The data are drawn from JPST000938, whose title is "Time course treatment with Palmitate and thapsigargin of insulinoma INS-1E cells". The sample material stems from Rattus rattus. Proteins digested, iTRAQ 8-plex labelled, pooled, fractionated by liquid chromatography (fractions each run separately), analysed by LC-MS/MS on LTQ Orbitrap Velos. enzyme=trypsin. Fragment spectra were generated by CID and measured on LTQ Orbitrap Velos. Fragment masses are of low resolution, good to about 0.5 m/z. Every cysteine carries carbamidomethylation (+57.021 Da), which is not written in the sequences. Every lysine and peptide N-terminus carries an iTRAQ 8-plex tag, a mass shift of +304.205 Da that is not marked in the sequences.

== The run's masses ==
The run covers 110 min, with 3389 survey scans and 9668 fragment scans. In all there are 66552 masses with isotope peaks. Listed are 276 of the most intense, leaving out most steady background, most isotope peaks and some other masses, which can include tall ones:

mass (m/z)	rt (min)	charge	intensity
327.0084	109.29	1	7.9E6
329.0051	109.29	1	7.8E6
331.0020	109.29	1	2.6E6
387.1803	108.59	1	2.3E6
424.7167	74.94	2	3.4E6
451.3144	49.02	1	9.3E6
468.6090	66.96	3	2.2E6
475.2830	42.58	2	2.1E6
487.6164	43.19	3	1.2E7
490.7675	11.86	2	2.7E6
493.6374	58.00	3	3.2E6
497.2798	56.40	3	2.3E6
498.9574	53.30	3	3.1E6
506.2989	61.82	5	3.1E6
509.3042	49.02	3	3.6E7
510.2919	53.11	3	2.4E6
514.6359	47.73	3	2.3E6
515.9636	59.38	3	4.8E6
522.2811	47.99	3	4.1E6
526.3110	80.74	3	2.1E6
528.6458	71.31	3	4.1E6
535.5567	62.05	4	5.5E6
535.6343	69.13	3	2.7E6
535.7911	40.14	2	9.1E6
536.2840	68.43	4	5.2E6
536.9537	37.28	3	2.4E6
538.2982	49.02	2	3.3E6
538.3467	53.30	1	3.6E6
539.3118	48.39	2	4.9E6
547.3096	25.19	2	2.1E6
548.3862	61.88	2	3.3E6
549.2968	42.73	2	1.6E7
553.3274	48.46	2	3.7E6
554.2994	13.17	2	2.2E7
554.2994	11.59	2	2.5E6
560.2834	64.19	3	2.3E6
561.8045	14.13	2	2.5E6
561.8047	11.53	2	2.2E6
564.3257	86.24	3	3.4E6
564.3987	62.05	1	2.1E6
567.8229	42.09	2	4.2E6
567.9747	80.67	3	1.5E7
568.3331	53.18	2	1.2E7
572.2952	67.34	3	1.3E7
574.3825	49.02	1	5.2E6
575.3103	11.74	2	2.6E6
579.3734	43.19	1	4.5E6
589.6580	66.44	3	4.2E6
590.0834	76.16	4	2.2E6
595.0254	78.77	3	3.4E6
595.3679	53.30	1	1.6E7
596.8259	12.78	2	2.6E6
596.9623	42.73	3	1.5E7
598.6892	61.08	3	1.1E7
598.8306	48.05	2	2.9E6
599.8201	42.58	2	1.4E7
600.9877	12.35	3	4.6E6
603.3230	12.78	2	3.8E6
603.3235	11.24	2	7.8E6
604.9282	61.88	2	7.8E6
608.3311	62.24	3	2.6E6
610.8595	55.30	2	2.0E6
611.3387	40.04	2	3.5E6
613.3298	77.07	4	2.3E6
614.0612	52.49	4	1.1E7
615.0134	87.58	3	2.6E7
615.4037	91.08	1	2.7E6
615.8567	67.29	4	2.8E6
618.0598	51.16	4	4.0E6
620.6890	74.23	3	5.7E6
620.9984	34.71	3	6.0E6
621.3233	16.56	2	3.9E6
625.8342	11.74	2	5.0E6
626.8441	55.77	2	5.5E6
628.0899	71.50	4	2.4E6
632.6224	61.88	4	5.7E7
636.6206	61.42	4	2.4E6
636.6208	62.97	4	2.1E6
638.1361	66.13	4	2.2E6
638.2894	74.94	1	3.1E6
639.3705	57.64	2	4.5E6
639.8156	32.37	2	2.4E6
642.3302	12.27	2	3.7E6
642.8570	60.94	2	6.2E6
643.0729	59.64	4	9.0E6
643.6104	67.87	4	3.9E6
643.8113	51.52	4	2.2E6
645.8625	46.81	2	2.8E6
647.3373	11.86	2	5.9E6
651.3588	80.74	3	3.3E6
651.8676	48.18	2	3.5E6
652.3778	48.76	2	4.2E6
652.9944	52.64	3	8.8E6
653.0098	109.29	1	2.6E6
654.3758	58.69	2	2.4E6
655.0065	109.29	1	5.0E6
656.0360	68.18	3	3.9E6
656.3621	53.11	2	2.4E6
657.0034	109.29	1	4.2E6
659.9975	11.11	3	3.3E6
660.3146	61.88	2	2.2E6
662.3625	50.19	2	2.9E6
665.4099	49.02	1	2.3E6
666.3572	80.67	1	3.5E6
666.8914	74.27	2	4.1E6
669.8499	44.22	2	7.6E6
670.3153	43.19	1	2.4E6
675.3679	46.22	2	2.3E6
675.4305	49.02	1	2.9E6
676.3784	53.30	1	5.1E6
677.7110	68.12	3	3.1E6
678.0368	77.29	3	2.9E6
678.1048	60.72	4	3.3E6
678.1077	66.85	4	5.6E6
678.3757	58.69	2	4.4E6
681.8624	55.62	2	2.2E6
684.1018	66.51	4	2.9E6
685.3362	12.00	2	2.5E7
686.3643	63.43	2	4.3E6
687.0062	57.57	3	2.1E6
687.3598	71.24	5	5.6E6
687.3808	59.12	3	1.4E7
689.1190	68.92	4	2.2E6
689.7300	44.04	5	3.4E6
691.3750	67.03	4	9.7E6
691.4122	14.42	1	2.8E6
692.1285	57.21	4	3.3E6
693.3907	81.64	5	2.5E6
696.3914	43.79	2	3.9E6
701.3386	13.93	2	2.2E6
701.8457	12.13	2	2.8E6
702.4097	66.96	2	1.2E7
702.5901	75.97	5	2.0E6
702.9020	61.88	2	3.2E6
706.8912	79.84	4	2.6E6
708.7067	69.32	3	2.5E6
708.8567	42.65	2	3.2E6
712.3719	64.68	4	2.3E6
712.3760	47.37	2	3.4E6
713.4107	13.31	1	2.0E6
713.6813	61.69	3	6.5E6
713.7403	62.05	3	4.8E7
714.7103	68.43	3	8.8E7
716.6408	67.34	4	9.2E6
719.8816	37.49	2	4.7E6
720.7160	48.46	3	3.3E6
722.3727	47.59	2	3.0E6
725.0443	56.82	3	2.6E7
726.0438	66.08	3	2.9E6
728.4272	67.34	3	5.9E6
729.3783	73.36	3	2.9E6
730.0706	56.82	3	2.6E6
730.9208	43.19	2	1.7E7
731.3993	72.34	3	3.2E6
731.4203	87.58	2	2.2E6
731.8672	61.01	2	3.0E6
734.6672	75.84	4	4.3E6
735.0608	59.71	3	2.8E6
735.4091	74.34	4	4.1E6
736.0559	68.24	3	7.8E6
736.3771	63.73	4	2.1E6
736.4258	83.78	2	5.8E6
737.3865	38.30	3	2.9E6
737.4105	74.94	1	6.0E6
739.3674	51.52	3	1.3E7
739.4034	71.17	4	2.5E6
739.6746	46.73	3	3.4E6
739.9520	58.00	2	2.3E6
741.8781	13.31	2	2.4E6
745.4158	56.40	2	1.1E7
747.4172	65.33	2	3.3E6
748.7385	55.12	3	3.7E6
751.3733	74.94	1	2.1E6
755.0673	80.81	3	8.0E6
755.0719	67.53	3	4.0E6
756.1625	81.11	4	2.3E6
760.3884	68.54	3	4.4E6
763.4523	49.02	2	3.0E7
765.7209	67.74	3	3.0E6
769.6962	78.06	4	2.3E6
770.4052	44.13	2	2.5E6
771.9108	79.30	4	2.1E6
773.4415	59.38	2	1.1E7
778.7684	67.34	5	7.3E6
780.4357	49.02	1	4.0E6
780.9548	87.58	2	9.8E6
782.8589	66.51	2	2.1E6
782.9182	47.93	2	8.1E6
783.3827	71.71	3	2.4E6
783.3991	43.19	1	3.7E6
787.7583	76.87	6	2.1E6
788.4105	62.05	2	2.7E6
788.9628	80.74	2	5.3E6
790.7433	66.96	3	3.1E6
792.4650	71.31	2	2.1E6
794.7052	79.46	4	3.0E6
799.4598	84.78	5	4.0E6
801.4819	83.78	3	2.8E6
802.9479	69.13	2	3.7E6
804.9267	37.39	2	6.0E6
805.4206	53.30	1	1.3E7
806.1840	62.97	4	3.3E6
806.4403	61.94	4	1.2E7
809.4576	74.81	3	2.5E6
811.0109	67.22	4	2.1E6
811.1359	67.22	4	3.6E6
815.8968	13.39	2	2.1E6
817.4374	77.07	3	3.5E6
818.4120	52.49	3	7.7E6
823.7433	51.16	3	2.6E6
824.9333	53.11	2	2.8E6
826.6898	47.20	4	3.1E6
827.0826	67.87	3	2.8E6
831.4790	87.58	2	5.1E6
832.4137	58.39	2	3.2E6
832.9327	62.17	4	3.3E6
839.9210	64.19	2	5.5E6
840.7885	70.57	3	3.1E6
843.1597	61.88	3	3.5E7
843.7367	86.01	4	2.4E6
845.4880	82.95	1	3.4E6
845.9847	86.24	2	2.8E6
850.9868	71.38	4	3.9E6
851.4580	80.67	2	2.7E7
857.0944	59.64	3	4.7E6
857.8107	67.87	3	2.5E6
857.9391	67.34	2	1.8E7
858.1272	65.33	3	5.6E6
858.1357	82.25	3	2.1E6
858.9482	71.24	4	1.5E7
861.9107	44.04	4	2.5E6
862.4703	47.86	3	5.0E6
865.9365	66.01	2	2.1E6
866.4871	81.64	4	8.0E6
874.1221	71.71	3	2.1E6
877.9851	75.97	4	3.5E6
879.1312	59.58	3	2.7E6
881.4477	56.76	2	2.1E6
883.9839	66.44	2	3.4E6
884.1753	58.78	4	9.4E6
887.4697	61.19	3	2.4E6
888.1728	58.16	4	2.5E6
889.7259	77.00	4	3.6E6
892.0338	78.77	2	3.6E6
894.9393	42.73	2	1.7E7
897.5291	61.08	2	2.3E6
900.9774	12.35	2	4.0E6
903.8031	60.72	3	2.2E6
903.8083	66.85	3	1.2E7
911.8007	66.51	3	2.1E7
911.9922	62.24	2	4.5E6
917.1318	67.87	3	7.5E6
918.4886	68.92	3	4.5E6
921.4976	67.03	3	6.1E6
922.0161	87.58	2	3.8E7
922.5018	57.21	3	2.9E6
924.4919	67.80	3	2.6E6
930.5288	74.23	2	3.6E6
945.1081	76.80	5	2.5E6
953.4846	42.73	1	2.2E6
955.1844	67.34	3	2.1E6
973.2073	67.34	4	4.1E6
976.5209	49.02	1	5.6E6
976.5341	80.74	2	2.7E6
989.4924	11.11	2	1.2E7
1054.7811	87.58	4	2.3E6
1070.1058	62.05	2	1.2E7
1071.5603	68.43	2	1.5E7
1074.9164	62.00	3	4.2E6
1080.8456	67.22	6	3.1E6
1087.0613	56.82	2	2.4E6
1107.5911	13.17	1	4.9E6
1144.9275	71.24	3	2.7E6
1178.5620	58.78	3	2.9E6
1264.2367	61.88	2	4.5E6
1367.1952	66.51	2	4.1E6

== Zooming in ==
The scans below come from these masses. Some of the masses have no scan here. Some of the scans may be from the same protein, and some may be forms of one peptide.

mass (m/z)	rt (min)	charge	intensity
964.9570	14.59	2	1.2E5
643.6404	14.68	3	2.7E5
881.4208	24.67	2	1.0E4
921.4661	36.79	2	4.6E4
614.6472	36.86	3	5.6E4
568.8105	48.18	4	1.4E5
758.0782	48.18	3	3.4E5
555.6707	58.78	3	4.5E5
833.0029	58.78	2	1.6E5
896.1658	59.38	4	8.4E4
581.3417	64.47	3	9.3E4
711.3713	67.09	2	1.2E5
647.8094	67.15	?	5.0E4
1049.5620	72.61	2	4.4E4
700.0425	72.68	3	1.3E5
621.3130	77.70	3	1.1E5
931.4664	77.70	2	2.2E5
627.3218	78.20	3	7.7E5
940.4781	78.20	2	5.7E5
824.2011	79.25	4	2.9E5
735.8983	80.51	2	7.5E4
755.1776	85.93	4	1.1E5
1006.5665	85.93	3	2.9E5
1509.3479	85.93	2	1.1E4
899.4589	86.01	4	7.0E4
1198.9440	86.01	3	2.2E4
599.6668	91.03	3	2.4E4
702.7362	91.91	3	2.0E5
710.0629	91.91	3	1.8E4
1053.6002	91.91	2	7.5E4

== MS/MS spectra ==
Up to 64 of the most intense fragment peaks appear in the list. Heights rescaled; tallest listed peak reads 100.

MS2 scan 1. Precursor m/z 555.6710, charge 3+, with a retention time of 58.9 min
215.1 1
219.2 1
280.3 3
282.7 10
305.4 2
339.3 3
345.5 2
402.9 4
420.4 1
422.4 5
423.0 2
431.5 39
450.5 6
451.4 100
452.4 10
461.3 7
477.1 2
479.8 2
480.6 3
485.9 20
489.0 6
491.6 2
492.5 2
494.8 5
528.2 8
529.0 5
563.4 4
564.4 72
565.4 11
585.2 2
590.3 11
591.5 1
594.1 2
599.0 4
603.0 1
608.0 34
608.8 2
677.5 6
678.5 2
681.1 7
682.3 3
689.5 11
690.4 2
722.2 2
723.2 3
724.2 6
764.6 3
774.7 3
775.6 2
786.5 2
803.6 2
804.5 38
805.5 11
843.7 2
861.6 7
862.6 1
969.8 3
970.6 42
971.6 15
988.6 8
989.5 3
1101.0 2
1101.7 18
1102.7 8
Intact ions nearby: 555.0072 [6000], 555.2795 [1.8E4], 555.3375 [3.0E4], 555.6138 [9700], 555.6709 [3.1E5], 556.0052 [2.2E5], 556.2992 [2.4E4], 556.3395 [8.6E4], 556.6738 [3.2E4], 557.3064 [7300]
Proposed peptide: GVEVDPSLIK (prob. 99%)
Protein: Dynamin-like GTPase OPA1, mitochondrial (Opa1, Q2TA68, Rattus norvegicus)
Identified fragments: y2 2+ 282.7 | y3 2+ 339.3 | b5 2+ 402.9 | y5-H2O 2+ 422.4 | y5 2+ 431.5 | y1 451.4 | y1 13C 452.4 | b2 461.3 | b7-H2O 2+ 485.9 | y6 2+ 489.0 | b7 2+ 494.8 | y2 564.4 | y2 13C 565.4 | b3 590.3 | b3 13C 591.5 | b9-H2O 2+ 599.0 | b9 2+ 608.0 | y3 677.5 | y3 13C 678.5 | b4 689.5 | b4 13C 690.4 | y4 764.6 | b5 804.5 | b5 13C 805.5 | y5 861.6 | y5 13C 862.6 | b7-H2O 970.6 | b7-H2O 13C 971.6 | b7 988.6 | b7 13C 989.5 | b8 1101.7 | b8 13C 1102.7

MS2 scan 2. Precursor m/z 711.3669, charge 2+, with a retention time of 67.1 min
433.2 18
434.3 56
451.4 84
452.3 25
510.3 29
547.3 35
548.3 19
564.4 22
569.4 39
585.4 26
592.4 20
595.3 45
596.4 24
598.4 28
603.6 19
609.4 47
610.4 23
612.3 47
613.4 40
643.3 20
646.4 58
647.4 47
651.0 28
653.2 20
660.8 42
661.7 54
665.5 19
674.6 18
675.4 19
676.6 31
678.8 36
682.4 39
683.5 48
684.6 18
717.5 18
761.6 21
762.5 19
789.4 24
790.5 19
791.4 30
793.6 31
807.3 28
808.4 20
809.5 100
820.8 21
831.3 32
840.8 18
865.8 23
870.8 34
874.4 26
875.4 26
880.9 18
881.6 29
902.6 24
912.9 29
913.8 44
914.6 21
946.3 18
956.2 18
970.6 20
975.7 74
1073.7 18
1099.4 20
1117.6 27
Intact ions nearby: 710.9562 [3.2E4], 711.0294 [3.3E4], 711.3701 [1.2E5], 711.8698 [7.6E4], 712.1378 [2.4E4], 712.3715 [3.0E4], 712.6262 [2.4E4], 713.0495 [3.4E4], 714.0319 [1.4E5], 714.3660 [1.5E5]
Proposed peptide: not identified

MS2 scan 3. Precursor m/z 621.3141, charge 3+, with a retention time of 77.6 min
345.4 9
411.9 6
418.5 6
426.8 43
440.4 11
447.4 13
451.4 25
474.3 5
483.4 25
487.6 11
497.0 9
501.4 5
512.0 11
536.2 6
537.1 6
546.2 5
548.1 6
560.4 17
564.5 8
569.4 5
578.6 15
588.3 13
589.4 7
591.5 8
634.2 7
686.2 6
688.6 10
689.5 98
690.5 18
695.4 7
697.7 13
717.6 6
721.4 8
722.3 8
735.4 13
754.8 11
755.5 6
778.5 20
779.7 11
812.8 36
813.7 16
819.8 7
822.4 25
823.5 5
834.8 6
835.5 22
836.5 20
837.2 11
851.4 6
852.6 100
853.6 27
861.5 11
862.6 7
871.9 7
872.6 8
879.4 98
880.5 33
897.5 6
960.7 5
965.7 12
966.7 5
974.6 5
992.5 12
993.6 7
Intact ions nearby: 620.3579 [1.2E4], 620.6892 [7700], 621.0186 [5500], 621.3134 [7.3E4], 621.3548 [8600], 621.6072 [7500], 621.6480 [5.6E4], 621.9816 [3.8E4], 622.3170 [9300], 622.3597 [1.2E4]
Proposed peptide: AALEYLGSFDHYAT (prob. 99%)
Protein: Receptor-type tyrosine-protein phosphatase F (Ptprf, Q64604, Rattus norvegicus) (or a close relative)
Identified fragments: b5 2+ 426.8 | y8-H2O 2+ 440.4 | b2 447.4 | y9-H2O 2+ 497.0 | b7 2+ 512.0 | b3 560.4 | y10-H2O 2+ 578.6 | y5-H2O 588.3 | y5-H2O 13C 589.4 | b4 689.5 | b4 13C 690.5 | y6-H2O 735.4 | y7-H2O 822.4 | y7-H2O 13C 823.5 | b5 852.6 | b5 13C 853.6 | b13 2+ 871.9 | y8 897.5 | b6 965.7 | b6 13C 966.7 | y9-H2O 992.5 | y9-H2O 13C 993.6

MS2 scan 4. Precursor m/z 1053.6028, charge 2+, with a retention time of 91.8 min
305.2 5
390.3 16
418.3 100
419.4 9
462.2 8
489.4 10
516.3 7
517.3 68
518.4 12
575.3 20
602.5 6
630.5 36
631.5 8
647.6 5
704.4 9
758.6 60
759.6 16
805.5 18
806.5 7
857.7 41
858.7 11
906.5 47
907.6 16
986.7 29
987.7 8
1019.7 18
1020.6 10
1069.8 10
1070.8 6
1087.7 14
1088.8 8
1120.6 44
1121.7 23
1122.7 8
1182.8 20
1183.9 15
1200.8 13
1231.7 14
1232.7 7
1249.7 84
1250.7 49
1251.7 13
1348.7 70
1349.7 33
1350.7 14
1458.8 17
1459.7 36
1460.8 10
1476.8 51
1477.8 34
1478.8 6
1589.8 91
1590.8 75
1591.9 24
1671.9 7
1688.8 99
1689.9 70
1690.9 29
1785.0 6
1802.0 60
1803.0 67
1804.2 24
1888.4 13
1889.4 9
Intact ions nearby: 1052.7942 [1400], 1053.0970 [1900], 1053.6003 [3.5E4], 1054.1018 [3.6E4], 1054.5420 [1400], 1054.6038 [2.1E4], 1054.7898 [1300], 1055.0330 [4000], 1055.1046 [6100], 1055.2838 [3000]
Proposed peptide: LVLQVETLTTELSAER (prob. 99%)
Protein: Myosin heavy chain 14 (Myh14, A0A8I6A9A3, Rattus norvegicus)
Identified fragments: a1 390.3 | b1 418.3 | b1 13C 419.4 | y4 462.2 | a2 489.4 | b2 517.3 | b2 13C 518.4 | y5 575.3 | a3 602.5 | b3 630.5 | b3 13C 631.5 | y6 704.4 | b4 758.6 | b4 13C 759.6 | y7 805.5 | y7 13C 806.5 | b5 857.7 | b5 13C 858.7 | y8 906.5 | y8 13C 907.6 | b6 986.7 | b6 13C 987.7 | y9 1019.7 | y9 13C 1020.6 | b7-H2O 1069.8 | b7-H2O 13C 1070.8 | b7 1087.7 | b7 13C 1088.8 | y10 1120.6 | y10 13C 1121.7 | b8-H2O 1182.8 | b8-H2O 13C 1183.9 | b8 1200.8 | y11-H2O 1231.7 | y11 1249.7 | y11 13C 1250.7 | y12 1348.7 | y12 13C 1349.7 | y13-H2O 1458.8 | y13-NH3 1459.7 | y13-NH3 13C 1460.8 | y13 1476.8 | y13 13C 1477.8 | y14 1589.8 | y14 13C 1590.8 | y15-NH3 1671.9 | y15 1688.8 | y15 13C 1689.9 | b14-H2O 1785.0

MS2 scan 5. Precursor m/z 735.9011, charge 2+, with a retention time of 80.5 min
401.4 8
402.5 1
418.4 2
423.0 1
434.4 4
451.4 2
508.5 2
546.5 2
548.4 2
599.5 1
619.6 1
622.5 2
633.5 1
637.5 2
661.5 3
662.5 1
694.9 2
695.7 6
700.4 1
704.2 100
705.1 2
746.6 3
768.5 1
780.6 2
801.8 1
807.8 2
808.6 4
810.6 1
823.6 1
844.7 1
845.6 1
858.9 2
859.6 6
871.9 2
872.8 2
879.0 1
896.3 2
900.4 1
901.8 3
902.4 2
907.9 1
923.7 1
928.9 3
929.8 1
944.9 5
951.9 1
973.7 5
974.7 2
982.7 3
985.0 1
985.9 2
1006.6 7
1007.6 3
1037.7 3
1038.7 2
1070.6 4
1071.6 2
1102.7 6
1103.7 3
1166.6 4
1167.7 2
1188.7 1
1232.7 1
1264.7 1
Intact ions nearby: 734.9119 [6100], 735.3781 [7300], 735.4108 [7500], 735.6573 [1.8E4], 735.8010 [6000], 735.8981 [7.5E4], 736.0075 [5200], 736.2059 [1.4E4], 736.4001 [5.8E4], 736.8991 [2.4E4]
Proposed peptide: ENLFM(+15.99)DLLR (prob. 90%)
Protein: Nucleoporin 205 (Nup205, A0A8I5ZJ67, Rattus norvegicus)
Identified fragments: y3 401.4 | y3 13C 402.5 | b1 434.4 | b2 548.4 | b3 661.5 | b3 13C 662.5 | b4 808.6 | y8 1037.7 | y8 13C 1038.7 | b6 1070.6 | b6 13C 1071.6 | b7-NH3 1166.6 | b7-NH3 13C 1167.7

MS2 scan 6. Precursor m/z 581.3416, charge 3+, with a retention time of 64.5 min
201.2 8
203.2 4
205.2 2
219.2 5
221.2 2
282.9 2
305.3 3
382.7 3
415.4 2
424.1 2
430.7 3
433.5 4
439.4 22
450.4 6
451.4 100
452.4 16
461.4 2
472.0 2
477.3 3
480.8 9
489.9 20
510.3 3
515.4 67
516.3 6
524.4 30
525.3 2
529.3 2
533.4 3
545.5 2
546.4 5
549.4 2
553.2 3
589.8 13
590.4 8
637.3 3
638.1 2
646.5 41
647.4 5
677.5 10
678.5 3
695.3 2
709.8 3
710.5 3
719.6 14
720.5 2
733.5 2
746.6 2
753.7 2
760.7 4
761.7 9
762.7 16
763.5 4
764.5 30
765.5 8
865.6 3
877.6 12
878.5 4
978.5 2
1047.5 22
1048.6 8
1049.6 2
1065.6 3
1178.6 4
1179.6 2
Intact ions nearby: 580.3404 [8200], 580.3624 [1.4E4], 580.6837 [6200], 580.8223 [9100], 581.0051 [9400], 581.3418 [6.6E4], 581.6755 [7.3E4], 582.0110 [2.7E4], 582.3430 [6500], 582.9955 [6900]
Proposed peptide: GDTGEITSLLK (prob. 99%)
Protein: Ngfi-A binding protein 2, isoform CRA_a (Nab2, A6HQW5, Rattus norvegicus)
Identified fragments: y2 2+ 282.9 | b6 2+ 439.4 | y1 451.4 | y1 13C 452.4 | b2 477.3 | b7-H2O 2+ or y6-H2O 2+ 480.8 | y6 2+ or b7 2+ 489.9 | b8-H2O 2+ 524.4 | b8 2+ 533.4 | y2-H2O 546.4 | b9 2+ 589.8 | b10 2+ 646.5 | y3 677.5 | y3 13C 678.5 | y4-H2O 746.6 | b5 764.5 | b5 13C 765.5 | y5 865.6 | b6 877.6 | b6 13C 878.5 | b7 978.5 | b8-H2O 1047.5 | b8-H2O 13C 1048.6 | b8 1065.6 | b9 1178.6 | b9 13C 1179.6

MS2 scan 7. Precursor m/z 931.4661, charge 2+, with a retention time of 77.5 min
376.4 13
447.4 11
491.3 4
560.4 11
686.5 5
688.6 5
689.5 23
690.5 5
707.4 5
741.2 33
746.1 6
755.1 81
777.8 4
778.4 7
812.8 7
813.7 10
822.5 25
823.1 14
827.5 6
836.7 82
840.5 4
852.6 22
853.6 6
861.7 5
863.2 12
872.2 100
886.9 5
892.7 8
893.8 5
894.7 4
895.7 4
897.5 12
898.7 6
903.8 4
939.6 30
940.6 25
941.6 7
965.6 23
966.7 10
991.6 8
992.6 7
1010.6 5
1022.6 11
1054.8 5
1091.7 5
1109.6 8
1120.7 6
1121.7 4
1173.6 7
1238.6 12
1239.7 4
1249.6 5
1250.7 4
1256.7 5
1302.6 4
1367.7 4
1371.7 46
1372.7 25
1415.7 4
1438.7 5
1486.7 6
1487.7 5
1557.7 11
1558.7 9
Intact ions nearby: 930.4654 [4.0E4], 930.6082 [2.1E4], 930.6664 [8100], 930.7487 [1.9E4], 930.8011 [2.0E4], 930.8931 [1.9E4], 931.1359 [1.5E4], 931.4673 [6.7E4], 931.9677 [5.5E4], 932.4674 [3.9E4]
The same neutral mass as scan 3, at another charge and at about the same time. The peaks in common include scan 3's b2, b3, b4, b5, b6, b13 2+ and y8.
Proposed peptide: AALEYLGSFDHYAT (prob. 99%)
Protein: Receptor-type tyrosine-protein phosphatase F (Ptprf, Q64604, Rattus norvegicus) (or a close relative)
Identified fragments: b1 376.4 | b2 447.4 | y4 491.3 | b3 560.4 | b4 689.5 | b4 13C 690.5 | b11 2+ 755.1 | y7-H2O 822.5 | b12 2+ 836.7 | y7 840.5 | b5 852.6 | b5 13C 853.6 | b13-H2O 2+ 863.2 | b13 2+ 872.2 | y8 897.5 | y8 13C 898.7 | b6 965.6 | b6 13C 966.7 | y9 1010.6 | b7 1022.6 | b8-H2O 1091.7 | b8 1109.6 | y10 1173.6 | b9-H2O 1238.6 | b9 1256.7 | y11 1302.6 | b10 1371.7 | b10 13C 1372.7 | y12 1415.7

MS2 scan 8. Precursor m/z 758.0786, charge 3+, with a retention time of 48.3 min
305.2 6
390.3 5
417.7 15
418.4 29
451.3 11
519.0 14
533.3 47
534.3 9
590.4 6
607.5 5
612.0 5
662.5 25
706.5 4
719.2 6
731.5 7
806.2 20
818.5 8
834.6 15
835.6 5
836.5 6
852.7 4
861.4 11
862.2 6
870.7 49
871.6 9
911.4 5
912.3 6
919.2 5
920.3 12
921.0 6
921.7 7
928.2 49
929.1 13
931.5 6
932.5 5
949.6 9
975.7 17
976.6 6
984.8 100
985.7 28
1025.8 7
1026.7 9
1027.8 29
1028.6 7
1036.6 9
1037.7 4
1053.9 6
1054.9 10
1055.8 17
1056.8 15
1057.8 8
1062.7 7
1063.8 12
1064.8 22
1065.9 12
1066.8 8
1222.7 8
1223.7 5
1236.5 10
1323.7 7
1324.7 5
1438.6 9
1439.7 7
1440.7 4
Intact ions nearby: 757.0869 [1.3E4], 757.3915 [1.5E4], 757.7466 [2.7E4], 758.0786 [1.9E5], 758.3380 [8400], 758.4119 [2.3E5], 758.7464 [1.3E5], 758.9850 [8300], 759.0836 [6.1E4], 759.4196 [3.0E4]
Proposed peptide: IDESSLTGESDQVRK (prob. 99%)
Protein: Plasma membrane calcium-transporting ATPase 2 (Atp2b2, P11506, Rattus norvegicus)
Identified fragments: a1 390.3 | y4 2+ 417.7 | b1 418.4 | y1 451.3 | y6 2+ 519.0 | b2 533.3 | b2 13C 534.3 | y2-NH3 590.4 | y2 607.5 | y8 2+ 612.0 | y3 706.5 | y10 2+ 719.2 | b4-H2O 731.5 | y12 2+ 806.2 | b5-H2O 818.5 | y4 834.6 | y4 13C 835.6 | b5 836.5 | y13 2+ 870.7 | y14 2+ 928.2 | y5 or b6 949.6 | y6 1036.6 | y6 13C 1037.7 | y8 1222.7 | y8 13C 1223.7 | b9 1236.5 | b11 1438.6 | b11 13C 1439.7

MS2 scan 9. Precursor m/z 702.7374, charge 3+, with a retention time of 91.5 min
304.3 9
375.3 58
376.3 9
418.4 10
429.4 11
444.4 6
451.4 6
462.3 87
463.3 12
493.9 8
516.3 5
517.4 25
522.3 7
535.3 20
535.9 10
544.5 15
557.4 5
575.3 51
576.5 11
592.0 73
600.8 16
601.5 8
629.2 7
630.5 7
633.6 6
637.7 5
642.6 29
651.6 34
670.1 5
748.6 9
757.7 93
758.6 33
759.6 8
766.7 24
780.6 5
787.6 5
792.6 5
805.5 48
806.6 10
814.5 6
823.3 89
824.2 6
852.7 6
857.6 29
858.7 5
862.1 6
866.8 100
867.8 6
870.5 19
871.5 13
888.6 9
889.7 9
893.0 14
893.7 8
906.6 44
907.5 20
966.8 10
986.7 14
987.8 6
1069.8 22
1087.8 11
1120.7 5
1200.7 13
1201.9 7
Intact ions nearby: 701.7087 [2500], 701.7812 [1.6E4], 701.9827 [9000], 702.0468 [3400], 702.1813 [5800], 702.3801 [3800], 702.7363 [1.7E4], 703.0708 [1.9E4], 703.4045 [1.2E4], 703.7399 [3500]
The same neutral mass as scan 4, in a different charge state and at about the same time. The peaks in common include scan 4's b6, b7, b8, y4, y5, y7, y8 and y10.
Proposed peptide: LVLQVETLTTELSAER (prob. 99%)
Protein: Myosin heavy chain 14 (Myh14, A0A8I6A9A3, Rattus norvegicus)
Identified fragments: y2 304.3 | y3 375.3 | y3 13C 376.3 | b1 418.4 | b5 2+ 429.4 | y4-H2O 444.4 | y4 462.3 | y4 13C 463.3 | b2 517.4 | b7 2+ 544.5 | y5-H2O 557.4 | y5 575.3 | y5 13C 576.5 | b8-H2O 2+ 592.0 | b8 2+ 600.8 | b3 630.5 | b9-H2O 2+ 642.6 | b9 2+ 651.6 | b11-H2O 2+ 757.7 | b11 2+ 766.7 | y7 805.5 | y7 13C 806.6 | b12 2+ 823.3 | b5 857.6 | b5 13C 858.7 | b13 2+ 866.8 | y8 906.6 | y8 13C 907.5 | b15 2+ 966.8 | b6 986.7 | b6 13C 987.8 | b7-H2O 1069.8 | b7 1087.8 | y10 1120.7 | b8 1200.7 | b8 13C 1201.9

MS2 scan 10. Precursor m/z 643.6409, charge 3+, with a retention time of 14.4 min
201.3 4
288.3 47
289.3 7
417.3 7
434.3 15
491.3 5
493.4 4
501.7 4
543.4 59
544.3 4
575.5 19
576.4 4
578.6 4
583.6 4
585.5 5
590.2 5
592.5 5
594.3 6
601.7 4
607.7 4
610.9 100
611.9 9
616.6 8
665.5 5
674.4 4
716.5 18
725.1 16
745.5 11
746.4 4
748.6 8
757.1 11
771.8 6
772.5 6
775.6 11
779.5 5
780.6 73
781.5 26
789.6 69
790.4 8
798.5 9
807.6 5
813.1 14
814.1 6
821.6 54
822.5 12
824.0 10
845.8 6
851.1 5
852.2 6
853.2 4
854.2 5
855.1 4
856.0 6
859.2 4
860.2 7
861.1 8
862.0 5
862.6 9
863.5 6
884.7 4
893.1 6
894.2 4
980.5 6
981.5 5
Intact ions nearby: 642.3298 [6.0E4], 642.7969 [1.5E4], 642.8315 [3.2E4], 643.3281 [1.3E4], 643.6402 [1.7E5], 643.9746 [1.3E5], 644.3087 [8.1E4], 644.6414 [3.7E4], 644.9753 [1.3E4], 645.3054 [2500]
Proposed peptide: ECADM(+15.99)TRAQEELR (prob. 99%)
Protein: Transcription elongation factor A like 3 (Tceal6, M0RBL8, Rattus norvegicus)
Identified fragments: y2 288.3 | y3 417.3 | b1 434.3 | y9 2+ 575.5 | b2 594.3 | b3 665.5 | y5 674.4 | y6 745.5 | y6 13C 746.4 | y12 2+ 748.6 | b10 2+ 757.1 | b4 780.6 | b4 13C 781.5 | b11 2+ 821.6

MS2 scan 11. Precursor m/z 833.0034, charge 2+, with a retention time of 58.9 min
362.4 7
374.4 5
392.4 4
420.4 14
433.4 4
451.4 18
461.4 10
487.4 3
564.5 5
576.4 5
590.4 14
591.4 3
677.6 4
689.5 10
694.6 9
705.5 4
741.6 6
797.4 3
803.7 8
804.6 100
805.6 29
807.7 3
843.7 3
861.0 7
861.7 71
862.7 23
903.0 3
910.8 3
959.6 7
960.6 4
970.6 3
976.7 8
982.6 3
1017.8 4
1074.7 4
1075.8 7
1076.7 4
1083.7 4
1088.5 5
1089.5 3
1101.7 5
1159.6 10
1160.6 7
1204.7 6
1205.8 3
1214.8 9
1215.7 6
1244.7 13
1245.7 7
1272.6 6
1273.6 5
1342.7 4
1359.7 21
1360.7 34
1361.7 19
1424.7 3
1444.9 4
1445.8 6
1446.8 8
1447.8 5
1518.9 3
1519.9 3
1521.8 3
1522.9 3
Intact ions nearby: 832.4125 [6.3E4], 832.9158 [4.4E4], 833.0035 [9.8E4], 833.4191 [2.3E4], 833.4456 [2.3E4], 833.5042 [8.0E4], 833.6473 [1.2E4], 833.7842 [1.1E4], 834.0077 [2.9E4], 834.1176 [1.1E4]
The same neutral mass as scan 1, at another charge and at about the same time. The peaks in common include scan 1's b3, b4, b5, b8, y1, y2, y3 and y5.
Proposed peptide: GVEVDPSLIK (prob. 99%)
Protein: Dynamin-like GTPase OPA1, mitochondrial (Opa1, Q2TA68, Rattus norvegicus)
Identified fragments: b1 362.4 | y1 451.4 | b2 461.4 | y2 564.5 | b3 590.4 | b3 13C 591.4 | y3 677.6 | b4 689.5 | b5 804.6 | b5 13C 805.6 | y5-H2O 843.7 | y5 861.7 | y5 13C 862.7 | y6-NH3 959.6 | y6-NH3 13C 960.6 | b7-H2O 970.6 | y6 976.7 | y7 1075.8 | y7 13C 1076.7 | b8-H2O 1083.7 | b8 1101.7 | y8 1204.7 | y8 13C 1205.8 | b9 1214.8 | b9 13C 1215.7

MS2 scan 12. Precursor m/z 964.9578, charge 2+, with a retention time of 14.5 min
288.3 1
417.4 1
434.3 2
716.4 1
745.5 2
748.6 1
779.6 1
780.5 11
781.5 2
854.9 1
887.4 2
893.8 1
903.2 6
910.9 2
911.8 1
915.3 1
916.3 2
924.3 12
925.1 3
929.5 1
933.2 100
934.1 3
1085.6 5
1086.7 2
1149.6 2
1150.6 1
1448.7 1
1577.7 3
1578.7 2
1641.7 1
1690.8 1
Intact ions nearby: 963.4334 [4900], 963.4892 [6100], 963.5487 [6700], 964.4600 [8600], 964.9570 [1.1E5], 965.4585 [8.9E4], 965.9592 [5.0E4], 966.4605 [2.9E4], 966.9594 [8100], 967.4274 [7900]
The same neutral mass as scan 10, in a different charge state and at about the same time. Shared peaks include that scan's b1, b4 and y2.
Proposed peptide: ECADM(+15.99)TRAQEELR (prob. 90%)
Protein: Transcription elongation factor A like 3 (Tceal6, M0RBL8, Rattus norvegicus)
Identified fragments: y2 288.3 | b1 434.3 | b4 780.5 | b4 13C 781.5 | y9 1149.6 | y9 13C 1150.6 | b11 1641.7

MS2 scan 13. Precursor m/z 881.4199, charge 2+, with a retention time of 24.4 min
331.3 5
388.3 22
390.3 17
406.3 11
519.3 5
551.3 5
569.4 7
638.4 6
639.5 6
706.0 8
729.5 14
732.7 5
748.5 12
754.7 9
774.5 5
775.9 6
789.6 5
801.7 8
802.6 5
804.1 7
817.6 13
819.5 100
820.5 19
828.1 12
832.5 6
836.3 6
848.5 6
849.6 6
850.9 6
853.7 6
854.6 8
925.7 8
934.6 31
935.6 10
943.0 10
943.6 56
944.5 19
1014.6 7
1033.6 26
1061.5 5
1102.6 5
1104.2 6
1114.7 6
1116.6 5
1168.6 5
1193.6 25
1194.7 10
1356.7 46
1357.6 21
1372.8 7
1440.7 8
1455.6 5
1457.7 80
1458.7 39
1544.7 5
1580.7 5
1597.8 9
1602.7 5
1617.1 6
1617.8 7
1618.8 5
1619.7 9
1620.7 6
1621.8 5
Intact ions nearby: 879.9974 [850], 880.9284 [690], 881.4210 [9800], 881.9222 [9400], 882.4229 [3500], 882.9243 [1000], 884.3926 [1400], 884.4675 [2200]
Proposed peptide: TYCVDATQETNR (prob. 99%)
Protein: [histone H4]-lysine(20) N-methyltransferase (Kmt5a, A0A8I6ANW6, Rattus norvegicus)
Identified fragments: y3 390.3 | b1 406.3 | y4 519.3 | b2-H2O 551.3 | b2 569.4 | b3 729.5 | y6 748.5 | y7 819.5 | y7 13C 820.5 | y8 934.6 | y8 13C 935.6 | b5 943.6 | b5 13C 944.5 | b6 1014.6 | y9 1033.6 | y10 1193.6 | y10 13C 1194.7 | y11 1356.7 | y11 13C 1357.6 | b9 1372.8

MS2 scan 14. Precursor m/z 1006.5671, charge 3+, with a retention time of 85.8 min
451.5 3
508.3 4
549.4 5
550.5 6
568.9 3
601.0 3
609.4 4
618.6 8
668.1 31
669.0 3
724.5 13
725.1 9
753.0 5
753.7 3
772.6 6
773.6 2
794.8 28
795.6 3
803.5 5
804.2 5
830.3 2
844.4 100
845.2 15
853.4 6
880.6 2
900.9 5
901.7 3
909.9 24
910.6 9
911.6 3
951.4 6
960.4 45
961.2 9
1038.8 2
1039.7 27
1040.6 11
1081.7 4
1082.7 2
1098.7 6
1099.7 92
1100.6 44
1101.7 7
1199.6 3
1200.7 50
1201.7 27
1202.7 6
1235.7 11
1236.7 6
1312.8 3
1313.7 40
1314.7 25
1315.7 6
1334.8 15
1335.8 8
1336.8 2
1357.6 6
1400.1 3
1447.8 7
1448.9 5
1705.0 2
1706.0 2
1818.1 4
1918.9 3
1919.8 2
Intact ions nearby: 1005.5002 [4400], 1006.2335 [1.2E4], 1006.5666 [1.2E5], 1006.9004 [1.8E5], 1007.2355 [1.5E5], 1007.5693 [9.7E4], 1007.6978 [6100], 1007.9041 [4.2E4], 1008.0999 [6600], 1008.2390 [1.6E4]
Proposed peptide: VTEYLEPVVLGTVITPTEYTGK (prob. 99%)
Protein: Similar to expressed sequence AA407526 isoform a (Predicted) (Guf1, A6JD91, Rattus norvegicus)
Identified fragments: y2 508.3 | y7 2+ 550.5 | y8 2+ 601.0 | y3 609.4 | b9 2+ 668.1 | b10 2+ 724.5 | b11 2+ 753.0 | y4 772.6 | y4 13C 773.6 | b12-H2O 2+ 794.8 | b12 2+ 803.5 | b13-H2O 2+ 844.4 | b14 2+ 909.9 | b15 2+ 960.4 | b6 1039.7 | b6 13C 1040.6 | y7-H2O 1081.7 | y7 1099.7 | y7 13C 1100.6 | y8 1200.7 | y8 13C 1201.7 | b8 1235.7 | b8 13C 1236.7 | y9 1313.7 | y9 13C 1314.7 | b9 1334.8 | b9 13C 1335.8 | b10 1447.8 | b10 13C 1448.9 | b13 1705.0 | b13 13C 1706.0 | b14 1818.1

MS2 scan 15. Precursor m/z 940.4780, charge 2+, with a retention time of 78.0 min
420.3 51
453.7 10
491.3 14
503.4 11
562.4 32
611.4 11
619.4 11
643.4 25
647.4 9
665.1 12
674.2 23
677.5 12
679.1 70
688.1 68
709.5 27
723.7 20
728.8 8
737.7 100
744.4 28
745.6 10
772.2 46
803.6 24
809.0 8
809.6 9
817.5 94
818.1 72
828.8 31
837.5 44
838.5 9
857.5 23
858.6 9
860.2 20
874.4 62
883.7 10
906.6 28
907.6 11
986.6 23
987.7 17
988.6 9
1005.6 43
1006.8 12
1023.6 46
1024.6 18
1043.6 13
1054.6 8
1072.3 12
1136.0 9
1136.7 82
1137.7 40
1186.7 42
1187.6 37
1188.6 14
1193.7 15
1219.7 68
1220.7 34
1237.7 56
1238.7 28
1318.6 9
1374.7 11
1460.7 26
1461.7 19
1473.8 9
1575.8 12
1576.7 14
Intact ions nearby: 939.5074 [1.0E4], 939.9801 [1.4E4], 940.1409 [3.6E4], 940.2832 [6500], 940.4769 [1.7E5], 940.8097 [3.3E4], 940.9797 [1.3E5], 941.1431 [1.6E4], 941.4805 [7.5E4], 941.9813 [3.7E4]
Proposed peptide: DAAFQSVLTHVCLD (prob. 99%)
Protein: Outer mitochondrial transmembrane helix translocase (Atad1, Q505J9, Rattus norvegicus)
Identified fragments: b1 420.3 | b2 491.3 | b3 562.4 | y5 643.4 | b10 2+ 688.1 | b4 709.5 | b11 2+ 737.7 | y6 744.4 | y6 13C 745.6 | b12 2+ 817.5 | b5 837.5 | b5 13C 838.5 | y7 857.5 | y7 13C 858.6 | b6-H2O 906.6 | b6-H2O 13C 907.6 | b7-H2O 1005.6 | b7-H2O 13C 1006.8 | b7 1023.6 | b7 13C 1024.6 | y9 1043.6 | b8 1136.7 | b8 13C 1137.7 | b9-H2O 1219.7 | b9-H2O 13C 1220.7 | b9 1237.7 | b9 13C 1238.7 | y11 1318.6 | b10 1374.7 | y13 1460.7 | y13 13C 1461.7 | b11 1473.8

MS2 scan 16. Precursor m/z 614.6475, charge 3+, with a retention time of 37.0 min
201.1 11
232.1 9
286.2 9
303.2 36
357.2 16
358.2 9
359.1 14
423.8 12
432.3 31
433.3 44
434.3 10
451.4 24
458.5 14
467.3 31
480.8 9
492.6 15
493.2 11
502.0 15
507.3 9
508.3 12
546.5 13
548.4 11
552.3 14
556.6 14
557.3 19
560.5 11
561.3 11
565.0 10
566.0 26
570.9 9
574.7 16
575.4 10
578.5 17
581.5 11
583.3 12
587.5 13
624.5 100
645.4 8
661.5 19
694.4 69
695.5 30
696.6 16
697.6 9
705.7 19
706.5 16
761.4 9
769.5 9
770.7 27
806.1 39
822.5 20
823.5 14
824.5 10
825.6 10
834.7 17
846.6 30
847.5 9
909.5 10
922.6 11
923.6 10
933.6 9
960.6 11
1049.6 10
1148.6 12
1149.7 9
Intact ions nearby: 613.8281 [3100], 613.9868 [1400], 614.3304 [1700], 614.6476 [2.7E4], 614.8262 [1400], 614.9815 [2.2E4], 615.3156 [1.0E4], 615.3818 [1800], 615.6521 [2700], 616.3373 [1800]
Proposed peptide: QLDGQSSQVYEAGR (prob. 99%)
Protein: Zinc finger CCCH domain-containing protein 14 (Zc3h14, Q7TMD5, Rattus norvegicus)
Identified fragments: y2 232.1 | y3-NH3 286.2 | y3 303.2 | y4 432.3 | b1 433.3 | b1 13C 434.3 | b6 2+ 467.3 | b7-H2O 2+ 502.0 | b2 546.5 | b8-H2O 2+ 566.0 | b9 2+ 624.5 | b3 661.5 | y6 694.4 | y6 13C 695.5 | y13 2+ or b10 2+ 705.7 | b11-H2O 2+ 761.4 | b11 2+ 770.7 | b12 2+ 806.1 | y7 822.5 | y7 13C 823.5 | b13 2+ 834.7 | b5 846.6 | b5 13C 847.5 | y8 909.5 | b6 933.6 | b8 1148.6 | b8 13C 1149.7

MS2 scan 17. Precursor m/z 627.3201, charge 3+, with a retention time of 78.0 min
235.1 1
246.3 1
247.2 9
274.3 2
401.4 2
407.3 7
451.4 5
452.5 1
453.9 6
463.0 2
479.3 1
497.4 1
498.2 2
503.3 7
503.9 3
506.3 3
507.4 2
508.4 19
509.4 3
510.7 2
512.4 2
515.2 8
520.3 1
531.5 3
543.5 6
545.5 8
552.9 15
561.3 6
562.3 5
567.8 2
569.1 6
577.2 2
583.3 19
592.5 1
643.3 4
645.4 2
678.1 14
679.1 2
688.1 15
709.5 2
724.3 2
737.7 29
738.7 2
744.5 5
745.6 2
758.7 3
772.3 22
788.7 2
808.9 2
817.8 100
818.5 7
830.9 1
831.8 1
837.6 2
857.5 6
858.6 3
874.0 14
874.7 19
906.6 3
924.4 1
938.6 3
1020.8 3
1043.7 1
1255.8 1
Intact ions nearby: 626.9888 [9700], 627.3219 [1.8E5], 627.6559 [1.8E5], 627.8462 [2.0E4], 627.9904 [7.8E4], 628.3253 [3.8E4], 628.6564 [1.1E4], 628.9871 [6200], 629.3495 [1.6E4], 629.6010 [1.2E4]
Same neutral mass as scan 15, in a different charge state and at about the same time. Recurring here: scan 15's b4, b10 2+, b11 2+, b12 2+, y5, y6 and y7.
Proposed peptide: DAAFQSVLTHVCLD (prob. 99%)
Protein: Outer mitochondrial transmembrane helix translocase (Atad1, Q505J9, Rattus norvegicus)
Identified fragments: y2 247.2 | y3 407.3 | y4 506.3 | b7 2+ 512.4 | b8 2+ 569.1 | y5 643.3 | b10 2+ 688.1 | b4 709.5 | b11 2+ 737.7 | y6 744.5 | y6 13C 745.6 | b12 2+ 817.8 | y7 857.5 | y7 13C 858.6 | b13 2+ 874.0 | b6-H2O 906.6 | y8-H2O 938.6

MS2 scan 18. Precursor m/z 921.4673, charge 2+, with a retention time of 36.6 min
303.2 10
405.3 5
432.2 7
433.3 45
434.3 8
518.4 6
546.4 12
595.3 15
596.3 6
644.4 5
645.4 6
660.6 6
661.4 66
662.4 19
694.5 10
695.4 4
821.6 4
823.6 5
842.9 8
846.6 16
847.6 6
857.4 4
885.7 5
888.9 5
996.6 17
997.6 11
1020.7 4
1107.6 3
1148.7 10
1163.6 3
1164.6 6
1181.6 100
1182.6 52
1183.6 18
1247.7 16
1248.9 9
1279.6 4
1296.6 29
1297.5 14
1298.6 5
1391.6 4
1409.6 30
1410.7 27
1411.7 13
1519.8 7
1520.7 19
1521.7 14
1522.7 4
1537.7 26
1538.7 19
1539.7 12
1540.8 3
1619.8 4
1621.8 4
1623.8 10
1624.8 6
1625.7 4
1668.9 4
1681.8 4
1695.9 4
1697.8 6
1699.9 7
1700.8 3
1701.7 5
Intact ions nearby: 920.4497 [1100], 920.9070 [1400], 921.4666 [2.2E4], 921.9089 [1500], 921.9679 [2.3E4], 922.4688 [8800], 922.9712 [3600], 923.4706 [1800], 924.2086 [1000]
The same neutral mass as scan 16, in a different charge state and at about the same time. The peaks in common include that scan's b1, b2, b3, b5, b8, y3, y4 and y6.
Proposed peptide: QLDGQSSQVYEAGR (prob. 99%)
Protein: Zinc finger CCCH domain-containing protein 14 (Zc3h14, Q7TMD5, Rattus norvegicus)
Identified fragments: y3 303.2 | a1 405.3 | y4 432.2 | b1 433.3 | b1 13C 434.3 | a2 518.4 | b2 546.4 | y5 595.3 | y5 13C 596.3 | b3-NH3 644.4 | b3 661.4 | b3 13C 662.4 | y6 694.5 | y6 13C 695.4 | b5 846.6 | b5 13C 847.6 | y9 996.6 | y9 13C 997.6 | b7 1020.7 | y10-NH3 1107.6 | b8 1148.7 | y11-H2O 1163.6 | y11-NH3 1164.6 | y11 1181.6 | y11 13C 1182.6 | b9 1247.7 | b9 13C 1248.9 | y12-NH3 1279.6 | y12 1296.6 | y12 13C 1297.5 | y13-H2O 1391.6 | y13 1409.6

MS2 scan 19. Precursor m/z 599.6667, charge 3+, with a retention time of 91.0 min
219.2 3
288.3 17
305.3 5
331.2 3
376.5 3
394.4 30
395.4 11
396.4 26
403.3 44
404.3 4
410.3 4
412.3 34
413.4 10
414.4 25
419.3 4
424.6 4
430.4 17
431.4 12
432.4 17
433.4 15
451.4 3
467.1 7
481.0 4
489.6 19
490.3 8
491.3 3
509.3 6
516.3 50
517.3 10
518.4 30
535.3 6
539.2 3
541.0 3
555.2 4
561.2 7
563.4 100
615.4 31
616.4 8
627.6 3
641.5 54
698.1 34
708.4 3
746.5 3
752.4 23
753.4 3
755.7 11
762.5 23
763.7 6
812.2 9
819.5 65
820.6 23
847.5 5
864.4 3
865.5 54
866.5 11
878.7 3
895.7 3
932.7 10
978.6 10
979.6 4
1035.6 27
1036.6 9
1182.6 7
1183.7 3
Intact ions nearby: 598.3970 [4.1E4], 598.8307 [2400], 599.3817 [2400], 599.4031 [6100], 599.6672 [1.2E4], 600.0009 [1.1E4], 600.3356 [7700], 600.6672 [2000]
Proposed peptide: TECGLLGFVLDLR (prob. 99%)
Protein: Plasma membrane calcium-transporting ATPase 2 (Atp2b2, P11506, Rattus norvegicus)
Identified fragments: y2 288.3 | y3 403.3 | y3 13C 404.3 | y7 2+ 410.3 | y8 2+ 467.1 | b6-H2O 2+ 481.0 | b6 2+ 489.6 | b7-H2O 2+ 509.3 | y4 516.3 | b7 2+ 518.4 | b2 535.3 | y5 615.4 | y5 13C 616.4 | b9 2+ 641.5 | b10 2+ 698.1 | b11-H2O 2+ 746.5 | b4 752.4 | b4 13C 753.4 | b11 2+ 755.7 | y6 762.5 | y6 13C 763.7 | b12 2+ 812.2 | y7 819.5 | y7 13C 820.6 | b5-H2O 847.5 | b5 865.5 | b5 13C 866.5 | y8 932.7 | b6 978.6 | b6 13C 979.6 | b7 1035.6 | b7 13C 1036.6 | b8 1182.6 | b8 13C 1183.7

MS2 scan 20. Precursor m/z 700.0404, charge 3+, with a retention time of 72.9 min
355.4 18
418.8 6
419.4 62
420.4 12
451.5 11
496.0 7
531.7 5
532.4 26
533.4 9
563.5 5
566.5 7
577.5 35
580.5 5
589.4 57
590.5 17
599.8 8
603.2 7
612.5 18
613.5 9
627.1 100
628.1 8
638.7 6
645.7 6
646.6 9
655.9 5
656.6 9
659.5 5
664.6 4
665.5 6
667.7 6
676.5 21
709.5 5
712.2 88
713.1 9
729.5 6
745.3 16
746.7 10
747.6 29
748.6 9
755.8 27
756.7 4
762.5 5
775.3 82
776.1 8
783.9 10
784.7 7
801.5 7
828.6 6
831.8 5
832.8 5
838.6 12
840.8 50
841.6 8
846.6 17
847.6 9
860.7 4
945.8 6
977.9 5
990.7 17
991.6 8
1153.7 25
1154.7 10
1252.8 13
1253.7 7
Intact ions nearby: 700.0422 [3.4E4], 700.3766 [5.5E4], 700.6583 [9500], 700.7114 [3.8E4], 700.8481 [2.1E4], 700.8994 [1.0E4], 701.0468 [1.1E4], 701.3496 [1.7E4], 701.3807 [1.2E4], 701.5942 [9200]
Proposed peptide: VETIGDAYVVASGLPM(+15.99)R (prob. 99%)
Protein: Guanylyl cyclase C (Gucy2c, P23897, Rattus norvegicus)
Identified fragments: y3 419.4 | y3 13C 420.4 | y4 532.4 | b8 2+ 577.5 | y5 589.4 | b9 2+ 627.1 | y6-NH3 659.5 | b11 2+ 712.2 | b12-H2O 2+ 746.7 | b4 or y7 747.6 | b12 2+ 755.8 | b13-H2O 2+ 775.3 | b14 2+ 840.8 | y8 846.6 | y8 13C 847.6 | y9 945.8 | b7 990.7 | b7 13C 991.6 | b8 1153.7 | b8 13C 1154.7 | b9 1252.8 | b9 13C 1253.7

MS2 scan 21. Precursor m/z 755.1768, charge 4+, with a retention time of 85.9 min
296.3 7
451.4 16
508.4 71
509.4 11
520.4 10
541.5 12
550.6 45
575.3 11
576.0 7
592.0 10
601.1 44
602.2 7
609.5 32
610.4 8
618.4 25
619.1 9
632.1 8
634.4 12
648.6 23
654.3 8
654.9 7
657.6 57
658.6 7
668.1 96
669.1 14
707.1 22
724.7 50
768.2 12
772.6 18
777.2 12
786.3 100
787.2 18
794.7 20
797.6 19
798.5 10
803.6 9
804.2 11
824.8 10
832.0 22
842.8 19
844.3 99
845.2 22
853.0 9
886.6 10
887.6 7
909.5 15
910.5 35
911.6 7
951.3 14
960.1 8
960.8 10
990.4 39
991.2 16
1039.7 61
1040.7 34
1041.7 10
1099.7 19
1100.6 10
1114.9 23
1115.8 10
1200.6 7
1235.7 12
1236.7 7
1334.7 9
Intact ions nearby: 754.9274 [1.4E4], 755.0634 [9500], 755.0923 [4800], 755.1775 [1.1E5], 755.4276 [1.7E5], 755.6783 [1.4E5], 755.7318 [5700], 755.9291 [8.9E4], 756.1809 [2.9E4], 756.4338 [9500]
The same neutral mass as scan 14, at another charge and at about the same time. The peaks in common include scan 14's b15 2+, y2, y3, y4, y7, y7 2+, y8 and y8 2+.
Proposed peptide: VTEYLEPVVLGTVITPTEYTGK (prob. 99%)
Protein: Similar to expressed sequence AA407526 isoform a (Predicted) (Guf1, A6JD91, Rattus norvegicus)
Identified fragments: y1 451.4 | y2 508.4 | y2 13C 509.4 | y7 2+ 550.6 | y8 2+ 601.1 | y3 609.5 | y3 13C 610.4 | b3 634.4 | y9 2+ 657.6 | b9 2+ 668.1 | y10 2+ 707.1 | b10 2+ 724.7 | y4 772.6 | y12-H2O 2+ 777.2 | y12 2+ 786.3 | b12-H2O 2+ 794.7 | b4 797.6 | b4 13C 798.5 | b12 2+ 803.6 | y13 2+ 842.8 | b13-H2O 2+ 844.3 | b13 2+ 853.0 | b14 2+ 909.5 | b5 910.5 | b5 13C 911.6 | b15-H2O 2+ 951.3 | b15 2+ 960.1 | y16 2+ 990.4 | b6 1039.7 | b6 13C 1040.7 | y7 1099.7 | y7 13C 1100.6 | b18-H2O 2+ 1114.9 | y8 1200.6 | b8 1235.7 | b8 13C 1236.7 | b9 1334.7

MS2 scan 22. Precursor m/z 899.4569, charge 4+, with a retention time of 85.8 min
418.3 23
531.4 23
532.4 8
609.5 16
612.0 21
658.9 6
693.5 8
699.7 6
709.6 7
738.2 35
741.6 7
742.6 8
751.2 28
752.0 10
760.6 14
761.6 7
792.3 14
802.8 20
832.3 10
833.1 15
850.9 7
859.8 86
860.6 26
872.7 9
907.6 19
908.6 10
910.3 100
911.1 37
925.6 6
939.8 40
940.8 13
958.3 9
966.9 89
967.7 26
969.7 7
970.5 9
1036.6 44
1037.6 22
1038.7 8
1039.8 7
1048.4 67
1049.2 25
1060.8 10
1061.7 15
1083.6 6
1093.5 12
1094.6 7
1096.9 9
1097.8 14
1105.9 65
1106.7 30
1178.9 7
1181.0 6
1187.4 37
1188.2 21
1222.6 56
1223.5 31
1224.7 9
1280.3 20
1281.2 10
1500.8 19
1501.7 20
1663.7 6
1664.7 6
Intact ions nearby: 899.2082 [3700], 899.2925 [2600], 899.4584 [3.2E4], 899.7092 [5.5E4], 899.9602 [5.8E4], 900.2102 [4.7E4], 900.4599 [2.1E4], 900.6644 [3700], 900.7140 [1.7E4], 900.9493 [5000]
Proposed peptide: LIDNFEGEYDYITNEGTVFTFKTNR (prob. 99%)
Protein: Prolyl endopeptidase (Prep, O70196, Rattus norvegicus)
Identified fragments: b1 418.3 | b2 531.4 | b2 13C 532.4 | y7 2+ 609.5 | b8 2+ 612.0 | y8 2+ 658.9 | y9 2+ 709.6 | y10 2+ 738.2 | b4-H2O 742.6 | b10 2+ 751.2 | b4 760.6 | b4 13C 761.6 | y11 2+ 802.8 | y12 2+ 859.8 | b5 907.6 | b5 13C 908.6 | y13 2+ 910.3 | b13 2+ 939.8 | y14 2+ 966.9 | y5 969.7 | b6 1036.6 | b6 13C 1037.6 | y15 2+ 1048.4 | b7 1093.5 | b7 13C 1094.6 | y16 2+ 1105.9 | y17 2+ 1187.4 | b8 1222.6 | b8 13C 1223.5 | y19 2+ 1280.3 | b10 1500.8 | b10 13C 1501.7 | b11 1663.7 | b11 13C 1664.7

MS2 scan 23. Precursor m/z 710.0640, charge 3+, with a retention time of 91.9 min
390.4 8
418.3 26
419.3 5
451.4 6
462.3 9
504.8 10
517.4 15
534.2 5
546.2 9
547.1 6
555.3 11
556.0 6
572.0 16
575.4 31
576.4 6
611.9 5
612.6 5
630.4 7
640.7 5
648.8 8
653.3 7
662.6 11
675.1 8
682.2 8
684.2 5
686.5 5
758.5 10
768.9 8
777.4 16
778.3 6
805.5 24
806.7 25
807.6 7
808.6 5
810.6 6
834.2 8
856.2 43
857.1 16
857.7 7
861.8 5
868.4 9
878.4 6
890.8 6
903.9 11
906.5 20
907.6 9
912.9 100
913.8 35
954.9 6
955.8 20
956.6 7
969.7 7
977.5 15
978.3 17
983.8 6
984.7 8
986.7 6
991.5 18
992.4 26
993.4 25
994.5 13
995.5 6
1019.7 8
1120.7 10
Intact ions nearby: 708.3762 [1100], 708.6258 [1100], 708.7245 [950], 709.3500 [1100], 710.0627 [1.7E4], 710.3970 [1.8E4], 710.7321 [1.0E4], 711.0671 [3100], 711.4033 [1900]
Relative to scan 4, this peptide measures about 21.98 Da heavier. The peaks in common include that scan's b4, b5, y4, y5, y7, y8, y9 and y10.
Proposed peptide: LVLQVETLTTELSAER with a sodium ion in place of a proton (+21.982 Da) (unlocalised) (prob. 90%)
Protein: Myosin heavy chain 14 (Myh14, A0A8I6A9A3, Rattus norvegicus)
Identified fragments: a1 390.4 | b1 418.3 | b1 13C 419.3 | y4 462.3 | b2 517.4 | y5 575.4 | y5 13C 576.4 | b8 2+ 611.9 | b3 630.4 | b9 2+ 662.6 | b4 758.5 | b11 2+ 777.4 | y7 805.5 | y14 2+ 806.7 | b12 2+ 834.2 | y15 2+ 856.2 | b5 857.7 | y8 906.5 | y8 13C 907.6 | b14 2+ 912.9 | b15 2+ 977.5 | y9 1019.7 | y10 1120.7

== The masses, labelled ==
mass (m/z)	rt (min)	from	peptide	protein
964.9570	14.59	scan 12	ECADM(+15.99)TRAQEELR	Tceal6
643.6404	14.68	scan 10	ECADM(+15.99)TRAQEELR	Tceal6
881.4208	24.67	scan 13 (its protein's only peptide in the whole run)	TYCVDATQETNR	Kmt5a (rests on one peptide)
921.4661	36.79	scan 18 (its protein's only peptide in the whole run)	QLDGQSSQVYEAGR	Zc3h14 (rests on one peptide)
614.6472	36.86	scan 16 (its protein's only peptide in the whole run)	QLDGQSSQVYEAGR	Zc3h14 (rests on one peptide)
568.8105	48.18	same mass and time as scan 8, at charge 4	IDESSLTGESDQVRK	Atp2b2
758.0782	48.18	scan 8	IDESSLTGESDQVRK	Atp2b2
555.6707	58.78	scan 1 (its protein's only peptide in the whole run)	GVEVDPSLIK	Opa1 (rests on one peptide)
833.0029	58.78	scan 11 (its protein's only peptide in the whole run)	GVEVDPSLIK	Opa1 (rests on one peptide)
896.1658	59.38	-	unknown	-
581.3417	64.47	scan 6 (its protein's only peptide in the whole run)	GDTGEITSLLK	Nab2 (rests on one peptide)
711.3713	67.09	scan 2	unknown	-
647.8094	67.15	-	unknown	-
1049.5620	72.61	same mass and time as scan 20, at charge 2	VETIGDAYVVASGLPM(+15.99)R	Gucy2c
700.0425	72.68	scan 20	VETIGDAYVVASGLPM(+15.99)R	Gucy2c
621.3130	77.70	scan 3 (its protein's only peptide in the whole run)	AALEYLGSFDHYAT	Ptprf (or a close relative) (rests on one peptide)
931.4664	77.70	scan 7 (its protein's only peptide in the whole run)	AALEYLGSFDHYAT	Ptprf (or a close relative) (rests on one peptide)
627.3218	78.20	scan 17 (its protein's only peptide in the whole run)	DAAFQSVLTHVCLD	Atad1 (rests on one peptide)
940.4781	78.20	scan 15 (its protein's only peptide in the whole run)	DAAFQSVLTHVCLD	Atad1 (rests on one peptide)
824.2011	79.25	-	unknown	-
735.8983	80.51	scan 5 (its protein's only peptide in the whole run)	ENLFM(+15.99)DLLR	Nup205 (rests on one peptide)
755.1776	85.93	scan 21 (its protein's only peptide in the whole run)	VTEYLEPVVLGTVITPTEYTGK	Guf1 (rests on one peptide)
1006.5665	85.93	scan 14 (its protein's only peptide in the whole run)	VTEYLEPVVLGTVITPTEYTGK	Guf1 (rests on one peptide)
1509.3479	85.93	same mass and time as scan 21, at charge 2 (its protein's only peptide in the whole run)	VTEYLEPVVLGTVITPTEYTGK	Guf1 (rests on one peptide)
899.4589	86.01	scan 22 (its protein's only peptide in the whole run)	LIDNFEGEYDYITNEGTVFTFKTNR	Prep (rests on one peptide)
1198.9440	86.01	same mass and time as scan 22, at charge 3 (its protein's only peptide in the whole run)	LIDNFEGEYDYITNEGTVFTFKTNR	Prep (rests on one peptide)
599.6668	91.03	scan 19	TECGLLGFVLDLR	Atp2b2
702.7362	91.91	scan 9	LVLQVETLTTELSAER	Myh14
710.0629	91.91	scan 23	LVLQVETLTTELSAER plus a sodium ion in place of a proton (+21.982 Da), site not determined	Myh14
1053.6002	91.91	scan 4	LVLQVETLTTELSAER	Myh14

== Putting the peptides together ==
- Scans 8 and 19: 2 peptides of Plasma membrane calcium-transporting ATPase 2 (Atp2b2, P11506, Rattus norvegicus). These scans cover residues 236-250 and 569-581 of its 1243 residues.